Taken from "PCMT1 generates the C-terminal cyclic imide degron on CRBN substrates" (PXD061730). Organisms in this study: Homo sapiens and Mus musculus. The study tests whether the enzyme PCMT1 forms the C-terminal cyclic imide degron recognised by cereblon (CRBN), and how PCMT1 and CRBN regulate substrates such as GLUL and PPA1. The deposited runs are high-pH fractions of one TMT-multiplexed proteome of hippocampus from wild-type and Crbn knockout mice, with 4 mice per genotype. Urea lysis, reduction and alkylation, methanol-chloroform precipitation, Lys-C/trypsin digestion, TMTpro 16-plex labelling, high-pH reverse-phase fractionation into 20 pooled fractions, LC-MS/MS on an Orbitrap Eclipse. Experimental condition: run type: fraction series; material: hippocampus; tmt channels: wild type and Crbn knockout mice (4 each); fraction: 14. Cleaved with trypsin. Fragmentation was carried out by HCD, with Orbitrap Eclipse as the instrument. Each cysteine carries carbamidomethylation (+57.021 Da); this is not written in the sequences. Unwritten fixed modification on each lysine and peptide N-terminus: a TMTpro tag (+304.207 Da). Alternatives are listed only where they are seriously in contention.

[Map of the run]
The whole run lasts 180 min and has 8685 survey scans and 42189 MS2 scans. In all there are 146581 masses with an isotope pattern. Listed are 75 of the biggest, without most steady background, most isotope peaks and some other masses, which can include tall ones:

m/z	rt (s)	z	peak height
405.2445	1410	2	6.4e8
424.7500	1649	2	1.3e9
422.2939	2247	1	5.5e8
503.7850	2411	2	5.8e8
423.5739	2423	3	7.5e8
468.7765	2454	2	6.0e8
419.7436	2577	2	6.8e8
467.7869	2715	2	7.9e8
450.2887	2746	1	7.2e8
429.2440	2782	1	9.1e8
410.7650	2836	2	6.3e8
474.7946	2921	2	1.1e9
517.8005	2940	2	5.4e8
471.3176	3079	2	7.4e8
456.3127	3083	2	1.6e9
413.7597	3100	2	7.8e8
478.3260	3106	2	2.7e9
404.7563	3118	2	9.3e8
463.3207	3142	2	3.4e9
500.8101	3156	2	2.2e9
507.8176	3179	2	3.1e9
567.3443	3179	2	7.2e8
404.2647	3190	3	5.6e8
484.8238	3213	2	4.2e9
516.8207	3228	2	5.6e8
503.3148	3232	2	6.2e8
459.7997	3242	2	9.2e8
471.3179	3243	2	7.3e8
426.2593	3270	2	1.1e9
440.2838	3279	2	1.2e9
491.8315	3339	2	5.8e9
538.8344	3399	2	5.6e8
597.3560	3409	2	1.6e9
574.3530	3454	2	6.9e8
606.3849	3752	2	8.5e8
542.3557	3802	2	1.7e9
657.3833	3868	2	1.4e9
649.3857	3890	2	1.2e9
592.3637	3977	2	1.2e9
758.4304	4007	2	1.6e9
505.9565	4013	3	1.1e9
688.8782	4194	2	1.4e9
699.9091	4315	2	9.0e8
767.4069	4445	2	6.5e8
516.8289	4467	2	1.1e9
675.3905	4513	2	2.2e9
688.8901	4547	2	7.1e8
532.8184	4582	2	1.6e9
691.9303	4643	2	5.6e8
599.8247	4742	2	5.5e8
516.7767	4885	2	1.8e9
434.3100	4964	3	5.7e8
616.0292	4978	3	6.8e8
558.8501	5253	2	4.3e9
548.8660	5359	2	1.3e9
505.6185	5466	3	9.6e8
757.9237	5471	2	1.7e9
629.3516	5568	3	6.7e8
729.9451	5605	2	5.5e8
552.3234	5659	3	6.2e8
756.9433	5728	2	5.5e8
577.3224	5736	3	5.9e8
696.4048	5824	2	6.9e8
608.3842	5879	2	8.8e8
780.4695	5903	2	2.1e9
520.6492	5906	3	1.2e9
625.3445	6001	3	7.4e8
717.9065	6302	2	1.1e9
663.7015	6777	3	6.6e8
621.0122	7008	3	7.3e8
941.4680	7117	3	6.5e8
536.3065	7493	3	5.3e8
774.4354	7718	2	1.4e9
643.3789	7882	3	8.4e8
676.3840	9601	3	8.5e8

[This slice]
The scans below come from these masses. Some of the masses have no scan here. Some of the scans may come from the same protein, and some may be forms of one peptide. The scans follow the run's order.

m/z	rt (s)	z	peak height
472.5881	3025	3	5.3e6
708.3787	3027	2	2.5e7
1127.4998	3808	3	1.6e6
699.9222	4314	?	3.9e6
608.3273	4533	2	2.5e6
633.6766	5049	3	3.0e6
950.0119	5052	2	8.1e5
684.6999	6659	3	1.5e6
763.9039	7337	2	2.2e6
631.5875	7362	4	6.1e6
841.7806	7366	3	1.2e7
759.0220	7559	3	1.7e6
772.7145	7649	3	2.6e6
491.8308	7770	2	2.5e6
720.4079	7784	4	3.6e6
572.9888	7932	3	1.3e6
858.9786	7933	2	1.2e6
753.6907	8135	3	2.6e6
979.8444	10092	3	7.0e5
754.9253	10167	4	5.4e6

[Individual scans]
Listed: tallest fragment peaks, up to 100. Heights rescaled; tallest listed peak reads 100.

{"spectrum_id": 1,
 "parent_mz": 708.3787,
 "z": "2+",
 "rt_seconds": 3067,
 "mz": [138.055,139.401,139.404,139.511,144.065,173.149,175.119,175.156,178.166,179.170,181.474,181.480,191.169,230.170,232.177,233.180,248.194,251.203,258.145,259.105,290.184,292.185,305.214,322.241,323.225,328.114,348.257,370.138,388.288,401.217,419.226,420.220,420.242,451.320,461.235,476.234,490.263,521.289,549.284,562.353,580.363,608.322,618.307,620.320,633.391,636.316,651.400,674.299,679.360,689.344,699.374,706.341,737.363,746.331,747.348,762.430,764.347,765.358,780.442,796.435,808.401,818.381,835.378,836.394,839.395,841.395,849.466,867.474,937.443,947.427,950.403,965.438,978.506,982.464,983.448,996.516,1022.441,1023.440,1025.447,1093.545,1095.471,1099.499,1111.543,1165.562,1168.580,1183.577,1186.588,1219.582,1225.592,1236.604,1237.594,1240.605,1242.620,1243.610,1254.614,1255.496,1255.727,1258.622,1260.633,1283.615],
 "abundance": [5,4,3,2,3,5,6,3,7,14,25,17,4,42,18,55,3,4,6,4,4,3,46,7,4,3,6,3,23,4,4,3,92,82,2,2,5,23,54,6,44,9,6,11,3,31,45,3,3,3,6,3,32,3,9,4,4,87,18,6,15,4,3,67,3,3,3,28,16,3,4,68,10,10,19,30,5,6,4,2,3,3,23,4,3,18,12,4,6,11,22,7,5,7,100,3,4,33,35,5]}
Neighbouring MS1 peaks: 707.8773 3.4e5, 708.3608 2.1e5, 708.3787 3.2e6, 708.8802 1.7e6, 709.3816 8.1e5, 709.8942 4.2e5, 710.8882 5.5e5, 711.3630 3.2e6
Leading candidate: DESEAEK 0.99
Source protein: Protein RCC2 (Rcc2, Q8BK67)
Interpreted peaks:
mz,ion
420.242,b1
765.358,b4
451.320,y1
965.438,b6
836.394,b5
549.284,b2
305.214,whole tag
651.400,y3
580.363,y2
737.363,a4
636.316,b3
996.516,y6
867.474,y5
521.289,a2
780.442,y4
937.443,a6
808.401,a5
978.506,y6-H2O
747.348,b4-H2O
608.322,a3
618.307,b3-H2O
562.353,y2-H2O
699.374,precursor-H2O++
762.430,y4-H2O
818.381,b5-H2O
947.427,b6-H2O
849.466,y5-H2O
633.391,y3-H2O

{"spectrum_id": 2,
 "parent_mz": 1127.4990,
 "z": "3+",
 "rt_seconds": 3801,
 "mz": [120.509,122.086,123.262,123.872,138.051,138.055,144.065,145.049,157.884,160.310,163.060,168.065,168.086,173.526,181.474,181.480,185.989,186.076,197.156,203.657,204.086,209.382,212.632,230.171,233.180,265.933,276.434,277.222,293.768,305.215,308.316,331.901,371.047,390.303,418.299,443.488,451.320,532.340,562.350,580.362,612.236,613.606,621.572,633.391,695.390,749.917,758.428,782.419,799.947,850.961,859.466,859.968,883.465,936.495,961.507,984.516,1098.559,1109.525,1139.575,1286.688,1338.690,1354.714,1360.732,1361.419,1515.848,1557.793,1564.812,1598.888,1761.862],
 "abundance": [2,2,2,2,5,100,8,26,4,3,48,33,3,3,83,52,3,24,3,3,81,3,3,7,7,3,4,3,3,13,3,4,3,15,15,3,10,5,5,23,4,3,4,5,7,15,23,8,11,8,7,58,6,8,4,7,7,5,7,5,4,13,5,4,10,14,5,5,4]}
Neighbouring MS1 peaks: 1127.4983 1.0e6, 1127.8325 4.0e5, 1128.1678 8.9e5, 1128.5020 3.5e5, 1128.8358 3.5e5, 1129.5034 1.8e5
Leading candidate: IN(+1864.63)TTSDEK 0.90
Source protein: Disintegrin and metalloproteinase domain-containing protein 10 (Adam10, O35598)
Interpreted peaks:
mz,ion
138.055,HexNAc fragment oxonium
204.086,HexNAc oxonium
859.968,Y1++
168.065,HexNAc-2H2O oxonium
186.076,HexNAc-H2O oxonium
758.428,Y0++
580.362,y2
418.299,b1
390.303,a1
305.215,whole tag
451.320,y1
1515.848,Y0
144.065,HexNAc fragment oxonium
782.419,y4
936.495,b6
984.516,y6
1098.559,y7
695.390,y3
883.465,y5
633.391,b3
532.340,b2
562.350,y2-H2O
961.507,Y2++

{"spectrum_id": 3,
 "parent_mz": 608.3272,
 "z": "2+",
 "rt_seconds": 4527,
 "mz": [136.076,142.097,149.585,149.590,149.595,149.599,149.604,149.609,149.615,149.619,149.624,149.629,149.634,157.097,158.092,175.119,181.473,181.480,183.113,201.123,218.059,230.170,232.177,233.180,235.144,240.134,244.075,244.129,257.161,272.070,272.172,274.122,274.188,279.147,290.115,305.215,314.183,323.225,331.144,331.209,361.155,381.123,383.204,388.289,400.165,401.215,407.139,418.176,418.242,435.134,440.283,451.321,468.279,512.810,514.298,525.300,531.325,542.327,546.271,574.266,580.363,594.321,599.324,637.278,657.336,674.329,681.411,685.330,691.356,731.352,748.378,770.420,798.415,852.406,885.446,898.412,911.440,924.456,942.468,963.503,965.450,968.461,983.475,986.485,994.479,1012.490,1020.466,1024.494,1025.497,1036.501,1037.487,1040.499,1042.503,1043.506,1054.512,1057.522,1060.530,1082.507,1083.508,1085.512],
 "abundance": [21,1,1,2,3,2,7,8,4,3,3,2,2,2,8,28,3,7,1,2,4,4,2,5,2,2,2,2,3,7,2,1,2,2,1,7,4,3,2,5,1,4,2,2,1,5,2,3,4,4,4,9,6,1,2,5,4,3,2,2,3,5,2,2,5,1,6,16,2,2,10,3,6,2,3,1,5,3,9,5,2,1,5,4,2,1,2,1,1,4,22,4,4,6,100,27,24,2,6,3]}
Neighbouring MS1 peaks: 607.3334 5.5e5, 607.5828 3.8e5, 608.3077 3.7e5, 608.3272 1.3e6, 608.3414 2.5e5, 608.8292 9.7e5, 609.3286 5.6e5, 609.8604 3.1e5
Leading candidate: YGCLSGVR 0.99
Source protein: Protein RCC2 (Rcc2, Q8BK67)
Interpreted peaks:
mz,ion
175.119,y1
136.076,imm(Y)
685.330,b3
748.378,y7
942.468,b6
158.092,y1-NH3
305.215,whole tag
468.279,b1
798.415,b4
525.300,b2
657.336,a3
331.209,y3
401.215,y4-NH3
418.242,y4
531.325,y5
314.183,y3-NH3
440.283,a1
885.446,b5
924.456,b6-H2O
770.420,a4
257.161,y2-NH3
418.176,internal-GCLS
691.356,y6
599.324,precursor-H2O++
731.352,y7-NH3
331.144,internal-GCL
244.129,internal-SGV
274.188,y2
514.298,y5-NH3
361.155,internal-CLS
674.329,y6-NH3

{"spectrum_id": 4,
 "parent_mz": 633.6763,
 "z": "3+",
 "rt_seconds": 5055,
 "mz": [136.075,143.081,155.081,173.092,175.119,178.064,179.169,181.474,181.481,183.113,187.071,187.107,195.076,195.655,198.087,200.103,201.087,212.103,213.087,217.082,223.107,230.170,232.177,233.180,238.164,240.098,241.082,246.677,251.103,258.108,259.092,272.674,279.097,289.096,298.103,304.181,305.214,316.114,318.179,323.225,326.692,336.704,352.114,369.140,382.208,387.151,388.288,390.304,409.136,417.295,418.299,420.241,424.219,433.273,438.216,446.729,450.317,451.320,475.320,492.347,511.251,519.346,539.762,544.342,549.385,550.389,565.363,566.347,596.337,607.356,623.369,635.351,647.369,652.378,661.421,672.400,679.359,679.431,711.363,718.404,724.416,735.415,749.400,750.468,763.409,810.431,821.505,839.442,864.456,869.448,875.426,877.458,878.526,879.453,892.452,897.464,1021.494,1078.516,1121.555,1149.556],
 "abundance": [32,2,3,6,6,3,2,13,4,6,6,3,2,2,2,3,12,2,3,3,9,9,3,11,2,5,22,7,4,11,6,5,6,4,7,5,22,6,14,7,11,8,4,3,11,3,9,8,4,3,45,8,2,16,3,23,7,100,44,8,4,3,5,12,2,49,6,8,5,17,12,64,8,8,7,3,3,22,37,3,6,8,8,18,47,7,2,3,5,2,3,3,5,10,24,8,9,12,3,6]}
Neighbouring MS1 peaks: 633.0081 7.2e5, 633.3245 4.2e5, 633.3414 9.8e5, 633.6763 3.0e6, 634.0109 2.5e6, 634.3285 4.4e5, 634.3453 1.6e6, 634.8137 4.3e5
Leading candidate: LGCQEEGAAEVK 0.99
Source protein: G protein-coupled receptor kinase 5 (Grk5, Q8VEB1)
Interpreted peaks:
mz,ion
451.320,y1
635.351,b3
550.389,y2
763.409,b4
418.299,b1
475.320,b2
892.452,b5
679.431,y3
241.082,internal-EE-H2O
305.214,whole tag
750.468,y4
607.356,a3
1078.516,b7
201.087,internal-AE
258.108,internal-QE
1021.494,b6
735.415,a4
390.304,a1
661.421,y3-H2O
298.103,internal-EEG-H2O
1149.556,b8
259.092,internal-EE
187.071,internal-EG
316.114,internal-EEG
173.092,internal-AE-CO
864.456,a5
878.526,y6
240.098,internal-QE-H2O
289.096,internal-CQ
875.426,b5-NH3
369.140,internal-QEE-H2O
387.151,internal-QEE
200.103,internal-GAA
1121.555,a8
143.081,internal-AA
821.505,y5
Looks chimeric with: QYDVSYDTGDK/3 at m/z 633.66, with y2 566.347, b2 596.337, y3 623.369, b3 711.363, y4 724.416, b4 810.431, y5 839.442, b5 897.464

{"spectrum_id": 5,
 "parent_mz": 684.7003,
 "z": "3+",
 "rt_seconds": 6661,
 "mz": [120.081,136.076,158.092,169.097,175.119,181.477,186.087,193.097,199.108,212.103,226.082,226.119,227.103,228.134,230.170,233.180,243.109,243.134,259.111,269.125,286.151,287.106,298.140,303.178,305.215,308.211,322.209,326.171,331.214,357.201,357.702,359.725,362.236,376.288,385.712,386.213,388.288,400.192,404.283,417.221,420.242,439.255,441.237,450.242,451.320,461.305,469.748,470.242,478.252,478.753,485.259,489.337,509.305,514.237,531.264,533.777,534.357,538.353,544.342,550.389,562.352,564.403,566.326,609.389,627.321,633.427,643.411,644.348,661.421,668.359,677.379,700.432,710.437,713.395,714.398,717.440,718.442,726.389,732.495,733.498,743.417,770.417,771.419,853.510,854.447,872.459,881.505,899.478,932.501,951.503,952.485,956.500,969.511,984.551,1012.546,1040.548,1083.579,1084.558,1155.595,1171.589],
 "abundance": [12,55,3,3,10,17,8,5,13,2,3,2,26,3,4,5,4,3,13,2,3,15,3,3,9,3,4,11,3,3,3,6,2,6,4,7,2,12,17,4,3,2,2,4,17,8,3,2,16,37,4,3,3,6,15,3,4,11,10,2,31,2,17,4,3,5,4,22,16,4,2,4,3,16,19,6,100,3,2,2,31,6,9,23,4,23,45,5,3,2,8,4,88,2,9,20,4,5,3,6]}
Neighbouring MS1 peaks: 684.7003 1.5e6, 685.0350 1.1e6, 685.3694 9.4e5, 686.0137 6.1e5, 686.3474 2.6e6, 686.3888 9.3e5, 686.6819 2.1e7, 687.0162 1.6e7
Leading candidate: VGTVGYMAPEVLNNQR 0.99
Source protein: G protein-coupled receptor kinase 5 (Grk5, Q8VEB1)
Interpreted peaks:
mz,ion
718.442,b5
969.511,y8
136.076,imm(Y)
881.505,b6
562.352,b3
743.417,y6
227.103,internal-PE
872.459,y7
853.510,a6
644.348,y5
1040.548,y9
404.283,b1
661.421,b4
531.264,y4
199.108,internal-PE-CO
400.192,y3-NH3
326.171,internal-PEV
544.342,b3-H2O
175.119,y1
1012.546,b7
305.215,whole tag
461.305,b2
952.485,y8-NH3
1171.589,y10
514.237,y4-NH3
376.288,a1
633.427,a4
534.357,a3
485.259,y8++
417.221,y3
1083.579,b8
643.411,b4-H2O
854.447,y7-H2O
700.432,b5-H2O
243.109,internal-NQ
303.178,y2
627.321,y5-NH3
286.151,y2-NH3
158.092,y1-NH3
298.140,internal-APE
726.389,y6-NH3
228.134,internal-LN
169.097,internal-AP
439.255,internal-PEVL
951.503,y8-H2O
984.551,a7

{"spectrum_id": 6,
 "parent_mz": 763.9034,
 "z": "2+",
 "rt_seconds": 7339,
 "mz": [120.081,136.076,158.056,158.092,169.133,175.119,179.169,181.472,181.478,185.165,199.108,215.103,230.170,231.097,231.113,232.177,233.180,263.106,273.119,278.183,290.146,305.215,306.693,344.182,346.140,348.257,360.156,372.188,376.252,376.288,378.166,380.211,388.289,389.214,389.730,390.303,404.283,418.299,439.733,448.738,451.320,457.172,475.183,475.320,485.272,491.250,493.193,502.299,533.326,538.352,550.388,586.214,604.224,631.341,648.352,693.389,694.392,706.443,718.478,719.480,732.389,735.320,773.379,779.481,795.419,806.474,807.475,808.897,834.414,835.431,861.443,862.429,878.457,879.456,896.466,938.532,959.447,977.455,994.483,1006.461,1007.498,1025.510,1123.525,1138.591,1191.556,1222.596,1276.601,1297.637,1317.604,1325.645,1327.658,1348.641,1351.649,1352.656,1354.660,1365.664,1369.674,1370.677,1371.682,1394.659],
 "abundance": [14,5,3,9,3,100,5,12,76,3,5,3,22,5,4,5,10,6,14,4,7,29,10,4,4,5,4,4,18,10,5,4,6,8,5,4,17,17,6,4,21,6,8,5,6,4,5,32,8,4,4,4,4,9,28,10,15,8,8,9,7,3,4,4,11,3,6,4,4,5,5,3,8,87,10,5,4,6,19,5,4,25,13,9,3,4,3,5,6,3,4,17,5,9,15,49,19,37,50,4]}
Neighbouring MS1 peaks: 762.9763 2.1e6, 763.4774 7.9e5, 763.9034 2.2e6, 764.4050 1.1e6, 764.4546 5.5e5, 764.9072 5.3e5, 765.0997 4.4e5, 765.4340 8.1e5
Leading candidate: VEDFTELVDR 0.99
Source protein: Glycine dehydrogenase (decarboxylating), mitochondrial (Gldc, Q91W43)
Interpreted peaks:
mz,ion
175.119,y1
879.456,y7
502.299,y4
305.215,whole tag
648.352,b3
1025.510,b6
994.483,y8
404.283,b1
120.081,imm(F)
273.119,y2-NH3
1123.525,y9
795.419,b4
896.466,b5
376.288,a1
631.341,y5
158.092,y1-NH3
1138.591,b7
533.326,b2
878.457,b5-H2O
389.214,y3
732.389,y6
290.146,y2
485.272,y4-NH3
977.455,y8-NH3
861.443,y7-H2O
231.097,internal-TE
378.166,internal-FTE
493.193,internal-EDFT
360.156,internal-FTE-H2O
372.188,y3-NH3
1007.498,b6-H2O
344.182,internal-TEL
491.250,internal-FTEL
862.429,y7-NH3
215.103,internal-VD

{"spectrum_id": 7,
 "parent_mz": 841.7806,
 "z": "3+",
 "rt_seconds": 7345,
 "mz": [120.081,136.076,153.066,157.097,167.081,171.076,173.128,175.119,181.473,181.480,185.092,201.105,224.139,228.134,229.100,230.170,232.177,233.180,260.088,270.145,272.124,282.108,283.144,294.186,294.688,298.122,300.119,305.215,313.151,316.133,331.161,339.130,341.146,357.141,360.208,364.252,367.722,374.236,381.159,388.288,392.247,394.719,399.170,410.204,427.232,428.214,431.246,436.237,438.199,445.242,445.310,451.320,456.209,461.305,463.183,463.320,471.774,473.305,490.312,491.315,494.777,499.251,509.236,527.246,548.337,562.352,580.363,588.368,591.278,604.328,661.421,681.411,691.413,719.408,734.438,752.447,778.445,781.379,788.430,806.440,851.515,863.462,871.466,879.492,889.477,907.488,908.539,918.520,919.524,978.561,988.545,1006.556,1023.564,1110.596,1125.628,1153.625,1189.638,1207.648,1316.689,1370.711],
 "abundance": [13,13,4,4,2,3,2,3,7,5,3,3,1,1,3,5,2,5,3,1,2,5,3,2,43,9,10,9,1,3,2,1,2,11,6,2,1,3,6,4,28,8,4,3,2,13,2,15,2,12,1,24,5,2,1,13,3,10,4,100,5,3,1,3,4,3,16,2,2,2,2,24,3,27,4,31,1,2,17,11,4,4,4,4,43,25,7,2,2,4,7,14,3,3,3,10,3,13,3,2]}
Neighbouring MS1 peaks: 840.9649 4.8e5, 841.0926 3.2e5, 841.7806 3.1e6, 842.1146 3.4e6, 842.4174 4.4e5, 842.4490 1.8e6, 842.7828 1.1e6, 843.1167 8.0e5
Leading candidate: SVPMSTVFYPSDGVATEK 0.99
Source protein: Transketolase (Tkt, P40142)
Interpreted peaks:
mz,ion
491.315,b2
889.477,b6-H2O
752.447,y4
392.247,b1
719.408,b4
907.488,b6
681.411,y3
451.320,y1
788.430,b5-H2O
580.363,y2
1006.556,b7
1207.648,y9
463.320,a2
120.081,imm(F)
136.076,imm(Y)
357.141,internal-PSDG
806.440,b5
300.119,internal-PSD
473.305,b2-H2O
1153.625,b8
305.215,whole tag
298.122,internal-PMS-H2O
988.545,b7-H2O
908.539,y6
282.108,internal-PSD-H2O
456.209,internal-PSDGV
157.097,internal-GV
734.438,y4-H2O
851.515,y5
978.561,a7
879.492,a6
1023.564,y7
691.413,a4
185.092,internal-PS
562.352,y2-H2O
1189.638,y9-H2O
1110.596,y8
201.105,internal-PM-CO
1316.689,b9
1125.628,a8
229.100,internal-PM
527.246,internal-PSDGVA
260.088,internal-SDG
316.133,internal-PMS
272.124,internal-DGV
364.252,a1
588.368,b3
1370.711,y10
167.081,internal-PS-H2O
604.328,y9++
463.183,internal-YPSD
367.722,y4-H2O++
778.445,a5
228.134,internal-GVA

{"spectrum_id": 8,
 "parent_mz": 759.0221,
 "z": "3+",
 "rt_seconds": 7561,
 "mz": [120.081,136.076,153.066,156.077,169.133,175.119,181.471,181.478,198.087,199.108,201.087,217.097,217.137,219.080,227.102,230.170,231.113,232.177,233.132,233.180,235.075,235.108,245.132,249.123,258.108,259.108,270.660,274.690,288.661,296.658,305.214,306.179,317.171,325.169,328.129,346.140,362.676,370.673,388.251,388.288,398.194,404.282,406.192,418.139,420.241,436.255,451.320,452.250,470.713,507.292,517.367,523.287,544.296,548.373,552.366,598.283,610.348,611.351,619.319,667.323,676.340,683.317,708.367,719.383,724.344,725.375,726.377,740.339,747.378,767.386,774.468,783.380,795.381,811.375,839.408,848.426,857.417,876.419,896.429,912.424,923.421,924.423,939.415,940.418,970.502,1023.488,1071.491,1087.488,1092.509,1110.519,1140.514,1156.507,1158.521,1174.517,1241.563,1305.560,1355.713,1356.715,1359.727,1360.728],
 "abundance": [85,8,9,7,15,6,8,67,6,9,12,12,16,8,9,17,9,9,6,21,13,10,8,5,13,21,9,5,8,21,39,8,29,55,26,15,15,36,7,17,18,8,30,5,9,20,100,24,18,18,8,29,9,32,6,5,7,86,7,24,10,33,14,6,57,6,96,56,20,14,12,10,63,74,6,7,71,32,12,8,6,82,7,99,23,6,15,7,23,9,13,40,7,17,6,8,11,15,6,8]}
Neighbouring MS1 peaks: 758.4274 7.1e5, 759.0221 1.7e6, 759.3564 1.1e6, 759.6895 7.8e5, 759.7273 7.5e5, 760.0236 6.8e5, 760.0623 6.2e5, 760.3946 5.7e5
Leading candidate: M(+15.99)ACGAEFSMLMDCK 0.60 / M(+15.99)ACGAEFSMIMDCK 0.35
I/L variants: identical fragment masses.
Source protein: Protein RCC2 (Rcc2, Q8BK67)
Interpreted peaks for the first candidate:
mz,ion
451.320,y1
940.418,b6
726.377,y3
611.351,y2
120.081,imm(F)
811.375,b5
857.417,y4
740.339,b4
1156.507,b8-H2O
305.214,whole tag
683.317,b3
876.419,b6-CH4SO
523.287,b2
452.250,b1
970.502,y5
747.378,b5-CH4SO
1174.517,b8
217.137,internal-ML-CO
708.367,y3-H2O
258.108,internal-GAE
217.097,internal-FS-H2O
201.087,internal-AE
235.108,internal-FS
783.380,a5
676.340,b4-CH4SO
1110.519,b8-CH4SO
219.080,internal-SM
306.179,y2++
912.424,a6
1305.560,b9
245.132,internal-ML
619.319,b3-CH4SO
1087.488,b7
1241.563,b9-CH4SO
839.408,y4-H2O
1023.488,b7-CH4SO
418.139,internal-CGAE

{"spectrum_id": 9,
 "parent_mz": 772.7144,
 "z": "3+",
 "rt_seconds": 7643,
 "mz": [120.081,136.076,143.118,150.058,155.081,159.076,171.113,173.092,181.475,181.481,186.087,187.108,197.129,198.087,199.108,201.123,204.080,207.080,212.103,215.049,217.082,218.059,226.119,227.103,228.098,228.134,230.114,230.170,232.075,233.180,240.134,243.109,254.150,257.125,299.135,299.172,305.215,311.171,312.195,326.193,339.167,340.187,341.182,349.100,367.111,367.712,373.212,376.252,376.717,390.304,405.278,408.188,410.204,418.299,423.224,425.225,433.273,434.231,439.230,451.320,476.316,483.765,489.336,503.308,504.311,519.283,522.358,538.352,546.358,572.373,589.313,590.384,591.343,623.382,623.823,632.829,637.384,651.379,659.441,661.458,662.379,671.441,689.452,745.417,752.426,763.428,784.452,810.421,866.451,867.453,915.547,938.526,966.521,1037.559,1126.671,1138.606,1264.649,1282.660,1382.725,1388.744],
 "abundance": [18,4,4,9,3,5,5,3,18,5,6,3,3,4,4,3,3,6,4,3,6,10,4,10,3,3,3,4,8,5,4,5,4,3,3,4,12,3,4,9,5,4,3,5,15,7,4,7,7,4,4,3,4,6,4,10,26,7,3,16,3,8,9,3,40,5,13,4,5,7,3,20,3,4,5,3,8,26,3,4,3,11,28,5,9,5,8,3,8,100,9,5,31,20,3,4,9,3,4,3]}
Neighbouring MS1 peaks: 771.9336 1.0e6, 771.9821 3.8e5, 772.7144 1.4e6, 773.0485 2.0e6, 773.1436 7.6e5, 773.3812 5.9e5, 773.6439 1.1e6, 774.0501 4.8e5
Leading candidate: QAFTDVATGSLGQGLGAACGM 0.99
Source protein: Transketolase (Tkt, P40142)
Interpreted peaks:
mz,ion
867.453,b5
504.311,b2
966.521,b6
433.273,b1
651.379,b3
1037.559,b7
120.081,imm(F)
367.111,y3
305.215,whole tag
218.059,internal-CG
752.426,b4
1264.649,b10-H2O
150.058,y1
232.075,internal-AC
217.082,internal-TD
207.080,y2
186.087,internal-GQ
159.076,internal-TG
938.526,a6
171.113,internal-VA
349.100,y3-H2O
243.109,internal-GQG
212.103,internal-ATG-H2O
623.382,a3
1138.606,b8
299.172,internal-LGQ
143.118,internal-VA-CO
405.278,a1
230.114,internal-ATG
173.092,internal-AT
476.316,a2
155.081,internal-AT-H2O
204.080,internal-AC-CO
201.123,internal-SL
1282.660,b10
228.134,internal-GLG

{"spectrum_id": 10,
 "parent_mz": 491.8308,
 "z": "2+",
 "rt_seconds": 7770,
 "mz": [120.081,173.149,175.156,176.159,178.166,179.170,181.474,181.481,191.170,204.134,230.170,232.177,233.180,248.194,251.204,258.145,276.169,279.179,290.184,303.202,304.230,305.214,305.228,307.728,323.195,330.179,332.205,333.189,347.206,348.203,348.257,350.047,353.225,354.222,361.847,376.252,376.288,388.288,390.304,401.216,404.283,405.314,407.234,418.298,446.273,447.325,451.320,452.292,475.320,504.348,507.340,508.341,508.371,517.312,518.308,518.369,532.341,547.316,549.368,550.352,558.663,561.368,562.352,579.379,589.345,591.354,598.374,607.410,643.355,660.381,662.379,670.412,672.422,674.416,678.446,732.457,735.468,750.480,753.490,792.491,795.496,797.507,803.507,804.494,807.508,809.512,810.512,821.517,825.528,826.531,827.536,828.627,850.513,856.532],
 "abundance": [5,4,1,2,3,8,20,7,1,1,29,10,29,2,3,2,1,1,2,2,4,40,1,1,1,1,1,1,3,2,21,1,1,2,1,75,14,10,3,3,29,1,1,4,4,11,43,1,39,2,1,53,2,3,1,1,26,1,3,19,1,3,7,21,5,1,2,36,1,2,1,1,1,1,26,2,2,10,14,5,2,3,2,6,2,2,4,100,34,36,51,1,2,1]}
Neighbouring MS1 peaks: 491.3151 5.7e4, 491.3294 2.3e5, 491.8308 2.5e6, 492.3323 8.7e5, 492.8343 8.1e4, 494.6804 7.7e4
Leading candidate: no reliable match

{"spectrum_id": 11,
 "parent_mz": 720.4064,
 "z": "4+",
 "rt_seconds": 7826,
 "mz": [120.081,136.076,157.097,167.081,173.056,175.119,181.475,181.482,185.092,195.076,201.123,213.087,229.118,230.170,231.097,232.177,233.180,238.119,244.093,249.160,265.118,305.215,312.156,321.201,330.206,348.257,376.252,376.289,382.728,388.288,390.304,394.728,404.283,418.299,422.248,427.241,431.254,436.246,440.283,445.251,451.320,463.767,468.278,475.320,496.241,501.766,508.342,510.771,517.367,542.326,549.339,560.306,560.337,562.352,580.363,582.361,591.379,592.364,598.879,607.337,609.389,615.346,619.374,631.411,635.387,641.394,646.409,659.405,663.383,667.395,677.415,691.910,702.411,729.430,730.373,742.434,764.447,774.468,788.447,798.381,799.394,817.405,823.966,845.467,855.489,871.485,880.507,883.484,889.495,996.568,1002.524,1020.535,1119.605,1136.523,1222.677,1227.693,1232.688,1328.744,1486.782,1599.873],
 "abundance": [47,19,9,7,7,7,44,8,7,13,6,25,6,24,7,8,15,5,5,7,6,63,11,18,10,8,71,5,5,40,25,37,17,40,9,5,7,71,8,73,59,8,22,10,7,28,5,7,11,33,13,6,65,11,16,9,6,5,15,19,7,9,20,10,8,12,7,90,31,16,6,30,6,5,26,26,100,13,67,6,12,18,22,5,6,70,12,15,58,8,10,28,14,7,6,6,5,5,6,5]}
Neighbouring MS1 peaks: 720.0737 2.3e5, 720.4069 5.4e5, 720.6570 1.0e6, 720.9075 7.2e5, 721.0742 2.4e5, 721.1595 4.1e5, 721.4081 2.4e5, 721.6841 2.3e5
Leading candidate: APSVETMVLYTGEKPSEK 0.99
Source protein: Large ribosomal subunit protein bL32m (Mrpl32, Q9DCI9)
Interpreted peaks:
mz,ion
764.447,y4
659.405,b4
445.251,internal-TMVL
376.252,b1
871.485,b6-H2O
788.447,b5
560.337,b3
305.215,whole tag
451.320,y1
889.495,b6
542.326,b3-H2O
691.910,y7++
1020.535,b7
742.434,y8++
213.087,internal-ET-H2O
823.966,y9++
619.374,internal-GEK
136.076,imm(Y)
580.363,y2
667.395,y3
598.879,y5++
1119.605,b8
641.394,b4-H2O
880.507,y10++
562.352,y2-H2O
631.411,a4
1002.524,b7-H2O
157.097,internal-PS-CO
348.257,a1
167.081,internal-PS-H2O
185.092,internal-PS
231.097,internal-ET
229.118,internal-VE
265.118,internal-YT
201.123,internal-VE-CO
1232.688,b9
382.728,y4++

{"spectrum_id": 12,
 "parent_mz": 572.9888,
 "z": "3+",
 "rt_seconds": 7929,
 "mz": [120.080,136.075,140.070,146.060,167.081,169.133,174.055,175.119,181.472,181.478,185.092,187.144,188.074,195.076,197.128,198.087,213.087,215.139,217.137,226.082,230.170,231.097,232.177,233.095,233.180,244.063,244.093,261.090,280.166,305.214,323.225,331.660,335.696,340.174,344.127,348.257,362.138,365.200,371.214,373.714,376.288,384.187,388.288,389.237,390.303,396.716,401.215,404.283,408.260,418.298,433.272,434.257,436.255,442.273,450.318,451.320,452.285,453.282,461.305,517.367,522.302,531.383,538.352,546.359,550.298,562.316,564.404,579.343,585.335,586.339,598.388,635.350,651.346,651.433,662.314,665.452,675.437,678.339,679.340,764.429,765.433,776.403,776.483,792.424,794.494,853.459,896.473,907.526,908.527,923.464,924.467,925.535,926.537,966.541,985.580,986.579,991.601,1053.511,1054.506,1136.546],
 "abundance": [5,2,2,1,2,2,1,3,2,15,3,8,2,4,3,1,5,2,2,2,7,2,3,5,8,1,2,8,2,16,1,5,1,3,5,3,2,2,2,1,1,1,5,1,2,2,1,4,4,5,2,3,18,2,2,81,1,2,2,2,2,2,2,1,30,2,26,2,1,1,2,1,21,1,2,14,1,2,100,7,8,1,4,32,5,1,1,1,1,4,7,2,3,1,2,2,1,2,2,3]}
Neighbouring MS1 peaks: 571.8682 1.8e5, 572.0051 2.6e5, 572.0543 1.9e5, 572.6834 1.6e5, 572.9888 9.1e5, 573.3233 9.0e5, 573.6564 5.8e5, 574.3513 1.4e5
Leading candidate: MNEIMETLK 0.99
Source protein: BRCA2 and CDKN1A-interacting protein (Bccip, Q9CWI3)
Interpreted peaks:
mz,ion
679.340,b3
451.320,y1
792.424,b4
550.298,b2
564.404,y2
651.346,a3
436.255,b1
305.214,whole tag
665.452,y3
261.090,internal-ME
187.144,internal-TL-CO
764.429,a4
213.087,internal-ET-H2O
794.494,y4
344.127,internal-MET-H2O
233.095,internal-ME-CO
923.464,b5
408.260,a1
776.483,y4-H2O
197.128,internal-TL-H2O
925.535,y5
244.093,internal-NE
522.302,a2
226.082,internal-NE-H2O
362.138,internal-MET
662.314,b3-NH3
215.139,internal-TL
231.097,internal-ET
389.237,y4-NH3++
908.527,y5-H2O M+1
907.526,y5-H2O

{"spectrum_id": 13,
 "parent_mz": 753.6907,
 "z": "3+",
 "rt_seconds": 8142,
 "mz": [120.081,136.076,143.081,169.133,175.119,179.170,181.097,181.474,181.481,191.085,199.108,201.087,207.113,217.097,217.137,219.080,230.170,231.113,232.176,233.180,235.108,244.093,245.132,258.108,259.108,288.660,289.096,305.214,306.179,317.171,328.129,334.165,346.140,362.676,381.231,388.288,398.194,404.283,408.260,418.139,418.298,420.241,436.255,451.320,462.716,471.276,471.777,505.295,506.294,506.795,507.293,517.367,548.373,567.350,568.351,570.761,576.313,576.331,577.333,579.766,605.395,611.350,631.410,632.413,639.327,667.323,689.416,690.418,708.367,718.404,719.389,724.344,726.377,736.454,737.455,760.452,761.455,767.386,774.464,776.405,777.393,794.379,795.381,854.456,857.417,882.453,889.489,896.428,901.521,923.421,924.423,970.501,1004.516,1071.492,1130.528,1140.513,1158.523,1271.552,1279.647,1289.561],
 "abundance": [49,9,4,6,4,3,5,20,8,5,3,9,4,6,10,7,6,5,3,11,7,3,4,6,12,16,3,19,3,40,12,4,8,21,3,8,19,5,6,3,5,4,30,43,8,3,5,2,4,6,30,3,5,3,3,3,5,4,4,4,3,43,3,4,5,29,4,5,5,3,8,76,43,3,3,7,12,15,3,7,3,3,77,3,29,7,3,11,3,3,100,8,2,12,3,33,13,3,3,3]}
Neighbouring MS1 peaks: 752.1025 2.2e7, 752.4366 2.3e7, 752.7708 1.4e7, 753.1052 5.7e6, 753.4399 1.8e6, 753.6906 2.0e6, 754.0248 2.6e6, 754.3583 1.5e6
Leading candidate: MACGAEFSMLMDCK 0.65 / MACGAEFSMIMDCK 0.35
I/L variants: identical fragment masses.
Source protein: Protein RCC2 (Rcc2, Q8BK67)
Interpreted peaks for the first candidate:
mz,ion
924.423,b6
795.381,b5
724.344,b4
120.081,imm(F)
726.377,y3
451.320,y1
611.350,y2
1140.513,b8-H2O
507.293,b2
436.255,b1
667.323,b3
857.417,y4
305.214,whole tag
767.386,a5
1158.523,b8
1071.492,b7
896.428,a6
217.137,internal-ML-CO
201.087,internal-AE
970.501,y5
219.080,internal-SM
235.108,internal-FS
217.097,internal-FS-H2O
408.260,a1
258.108,internal-GAE
639.327,a3
191.085,internal-SM-CO
708.367,y3-H2O
245.132,internal-ML
207.113,internal-FS-CO
1289.561,b9
289.096,internal-ACG
1271.552,b9-H2O
306.179,y2++
418.139,internal-CGAE
1130.528,a8

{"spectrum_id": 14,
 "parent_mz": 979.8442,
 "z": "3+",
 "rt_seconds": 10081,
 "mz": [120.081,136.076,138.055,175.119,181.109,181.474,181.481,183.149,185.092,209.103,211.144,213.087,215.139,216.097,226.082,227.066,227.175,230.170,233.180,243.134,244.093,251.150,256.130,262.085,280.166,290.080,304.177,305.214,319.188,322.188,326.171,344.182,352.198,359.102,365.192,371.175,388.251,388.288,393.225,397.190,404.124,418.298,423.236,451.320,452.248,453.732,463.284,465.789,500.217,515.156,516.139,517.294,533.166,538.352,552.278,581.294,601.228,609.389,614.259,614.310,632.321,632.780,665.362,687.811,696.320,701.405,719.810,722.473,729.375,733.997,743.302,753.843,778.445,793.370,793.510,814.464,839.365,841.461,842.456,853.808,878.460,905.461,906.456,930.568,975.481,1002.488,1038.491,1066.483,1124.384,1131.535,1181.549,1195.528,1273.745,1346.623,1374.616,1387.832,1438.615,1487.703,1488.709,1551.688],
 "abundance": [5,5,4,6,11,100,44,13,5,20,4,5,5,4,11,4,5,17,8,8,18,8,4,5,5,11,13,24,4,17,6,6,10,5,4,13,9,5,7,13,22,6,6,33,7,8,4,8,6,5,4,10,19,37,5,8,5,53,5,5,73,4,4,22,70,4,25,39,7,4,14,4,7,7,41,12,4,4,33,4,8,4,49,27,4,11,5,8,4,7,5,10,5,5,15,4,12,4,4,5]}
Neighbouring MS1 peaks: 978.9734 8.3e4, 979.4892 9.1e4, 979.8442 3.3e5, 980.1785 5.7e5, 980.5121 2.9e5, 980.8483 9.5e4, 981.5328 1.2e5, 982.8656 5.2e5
Leading candidate: M(+15.99)EDPICENEILETLHAIASK 0.99
Source protein: Glycine dehydrogenase (decarboxylating), mitochondrial (Gldc, Q91W43)
Interpreted peaks:
mz,ion
632.321,b3-CH4SO
696.320,b3
609.389,y3
906.456,b5
793.510,y5
722.473,y4
538.352,y2
842.456,b5-CH4SO
451.320,y1
930.568,y6
305.214,whole tag
404.124,internal-CEN
533.166,internal-CENE
322.188,internal-LHA
1374.616,b9-CH4SO
743.302,internal-PICENE
371.175,internal-PIC
1438.615,b9
1002.488,b6-CH4SO
517.294,b2-CH4SO
1195.528,b7
352.198,internal-TLH
388.251,y5-H2O++
1066.483,b6
878.460,a5
581.294,b2
465.789,y6++
729.375,b4-CH4SO
393.225,internal-HAIA
1131.535,b7-CH4SO
452.248,b1
793.370,b4
423.236,internal-TLHA
344.182,internal-LET
326.171,internal-DPI
500.217,internal-PICE
1551.688,b10
614.259,internal-PICEN
1038.491,a6
1273.745,y9
1488.709,b10-CH4SO M+1
1487.703,b10-CH4SO

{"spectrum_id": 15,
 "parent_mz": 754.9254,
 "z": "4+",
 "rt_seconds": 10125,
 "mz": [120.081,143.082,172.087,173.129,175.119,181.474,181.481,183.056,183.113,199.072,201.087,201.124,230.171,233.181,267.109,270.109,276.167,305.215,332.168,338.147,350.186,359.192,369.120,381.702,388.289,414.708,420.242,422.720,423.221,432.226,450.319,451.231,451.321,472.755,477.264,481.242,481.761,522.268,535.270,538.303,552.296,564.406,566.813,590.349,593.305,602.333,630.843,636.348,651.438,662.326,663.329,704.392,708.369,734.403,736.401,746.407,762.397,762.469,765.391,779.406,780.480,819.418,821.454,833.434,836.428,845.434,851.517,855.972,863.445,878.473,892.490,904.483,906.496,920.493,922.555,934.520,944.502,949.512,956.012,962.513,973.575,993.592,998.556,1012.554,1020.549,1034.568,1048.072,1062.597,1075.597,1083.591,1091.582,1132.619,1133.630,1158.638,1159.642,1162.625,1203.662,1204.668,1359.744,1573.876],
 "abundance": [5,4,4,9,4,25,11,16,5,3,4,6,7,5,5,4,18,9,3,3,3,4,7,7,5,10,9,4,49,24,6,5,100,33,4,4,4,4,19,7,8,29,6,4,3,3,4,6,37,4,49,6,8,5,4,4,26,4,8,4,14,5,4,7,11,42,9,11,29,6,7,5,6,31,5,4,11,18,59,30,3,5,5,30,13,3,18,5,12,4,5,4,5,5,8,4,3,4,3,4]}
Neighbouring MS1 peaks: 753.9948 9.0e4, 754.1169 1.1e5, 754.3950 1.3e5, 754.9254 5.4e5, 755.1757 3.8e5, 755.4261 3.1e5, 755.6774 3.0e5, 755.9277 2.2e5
Leading candidate: DDQVTVIGAGVTLHEALAAAESLK 0.99
Source protein: Transketolase (Tkt, P40142)
Interpreted peaks:
mz,ion
451.321,y1
956.012,b16++
663.329,b3
845.434,b5-H2O
651.438,y3
920.493,b15++
962.513,b6
1012.554,b17++
564.406,y2
863.445,b5
762.397,b4
535.270,b2
1048.072,b18++
780.480,y4
1075.597,b7
855.972,b14++
944.502,b6-H2O
851.517,y5
420.242,b1
305.215,whole tag
173.129,internal-VT-CO
201.124,internal-VT
183.113,internal-VT-H2O
993.592,y7
267.109,internal-HE
1133.630,b8 M+1
451.231,internal-LHEA
922.555,y6
734.403,a4
762.469,y4-H2O
481.242,internal-TLHE
143.082,internal-AA
1083.591,b19++
1573.876,b13
1204.668,b9 M+1
934.520,y16-NH3++
201.087,internal-EA
1132.619,b8
338.147,internal-HEA
1203.662,b9
1359.744,b11

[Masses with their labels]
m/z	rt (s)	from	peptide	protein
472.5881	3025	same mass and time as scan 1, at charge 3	DESEAEK	Rcc2
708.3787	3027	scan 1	DESEAEK	Rcc2
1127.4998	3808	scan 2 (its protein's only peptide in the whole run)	IN(+1864.63)TTSDEK	Adam10 (rests on one peptide)
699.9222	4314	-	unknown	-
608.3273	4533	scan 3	YGCLSGVR	Rcc2
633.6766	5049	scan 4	LGCQEEGAAEVK	Grk5
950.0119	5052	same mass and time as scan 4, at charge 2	LGCQEEGAAEVK	Grk5
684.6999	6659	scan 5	VGTVGYMAPEVLNNQR	Grk5
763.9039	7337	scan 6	VEDFTELVDR	Gldc
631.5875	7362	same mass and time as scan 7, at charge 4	SVPMSTVFYPSDGVATEK	Tkt
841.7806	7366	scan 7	SVPMSTVFYPSDGVATEK	Tkt
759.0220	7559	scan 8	M(+15.99)ACGAEFSMLMDCK (I or L uncertain)	Rcc2
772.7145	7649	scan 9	QAFTDVATGSLGQGLGAACGM	Tkt
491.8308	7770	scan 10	unknown	-
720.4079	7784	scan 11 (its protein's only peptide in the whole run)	APSVETMVLYTGEKPSEK	Mrpl32 (rests on one peptide)
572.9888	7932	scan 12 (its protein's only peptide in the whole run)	MNEIMETLK	Bccip (rests on one peptide)
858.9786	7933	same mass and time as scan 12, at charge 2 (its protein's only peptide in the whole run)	MNEIMETLK	Bccip (rests on one peptide)
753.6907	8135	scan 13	MACGAEFSMLMDCK (I or L uncertain)	Rcc2
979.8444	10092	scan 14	M(+15.99)EDPICENEILETLHAIASK	Gldc
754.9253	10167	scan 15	DDQVTVIGAGVTLHEALAAAESLK	Tkt

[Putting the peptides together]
- Scans 1, 3, 8 and 13: 3 peptides of Protein RCC2 (Rcc2, Q8BK67). These scans cover residues 140-147, 257-270 and 500-506 of its 520 residues.
- Scans 4 and 5: 2 peptides of G protein-coupled receptor kinase 5 (Grk5, Q8VEB1). These scans cover residues 346-361 and 432-443 of its 590 residues.
- Scans 6 and 14: 2 peptides of Glycine dehydrogenase (decarboxylating), mitochondrial (Gldc, Q91W43). These scans cover residues 112-131 and 278-287 of its 1025 residues.
- Scans 7, 9 and 15: 3 peptides of Transketolase (Tkt, P40142). These scans cover residues 115-135, 439-456 and 500-523 of its 623 residues.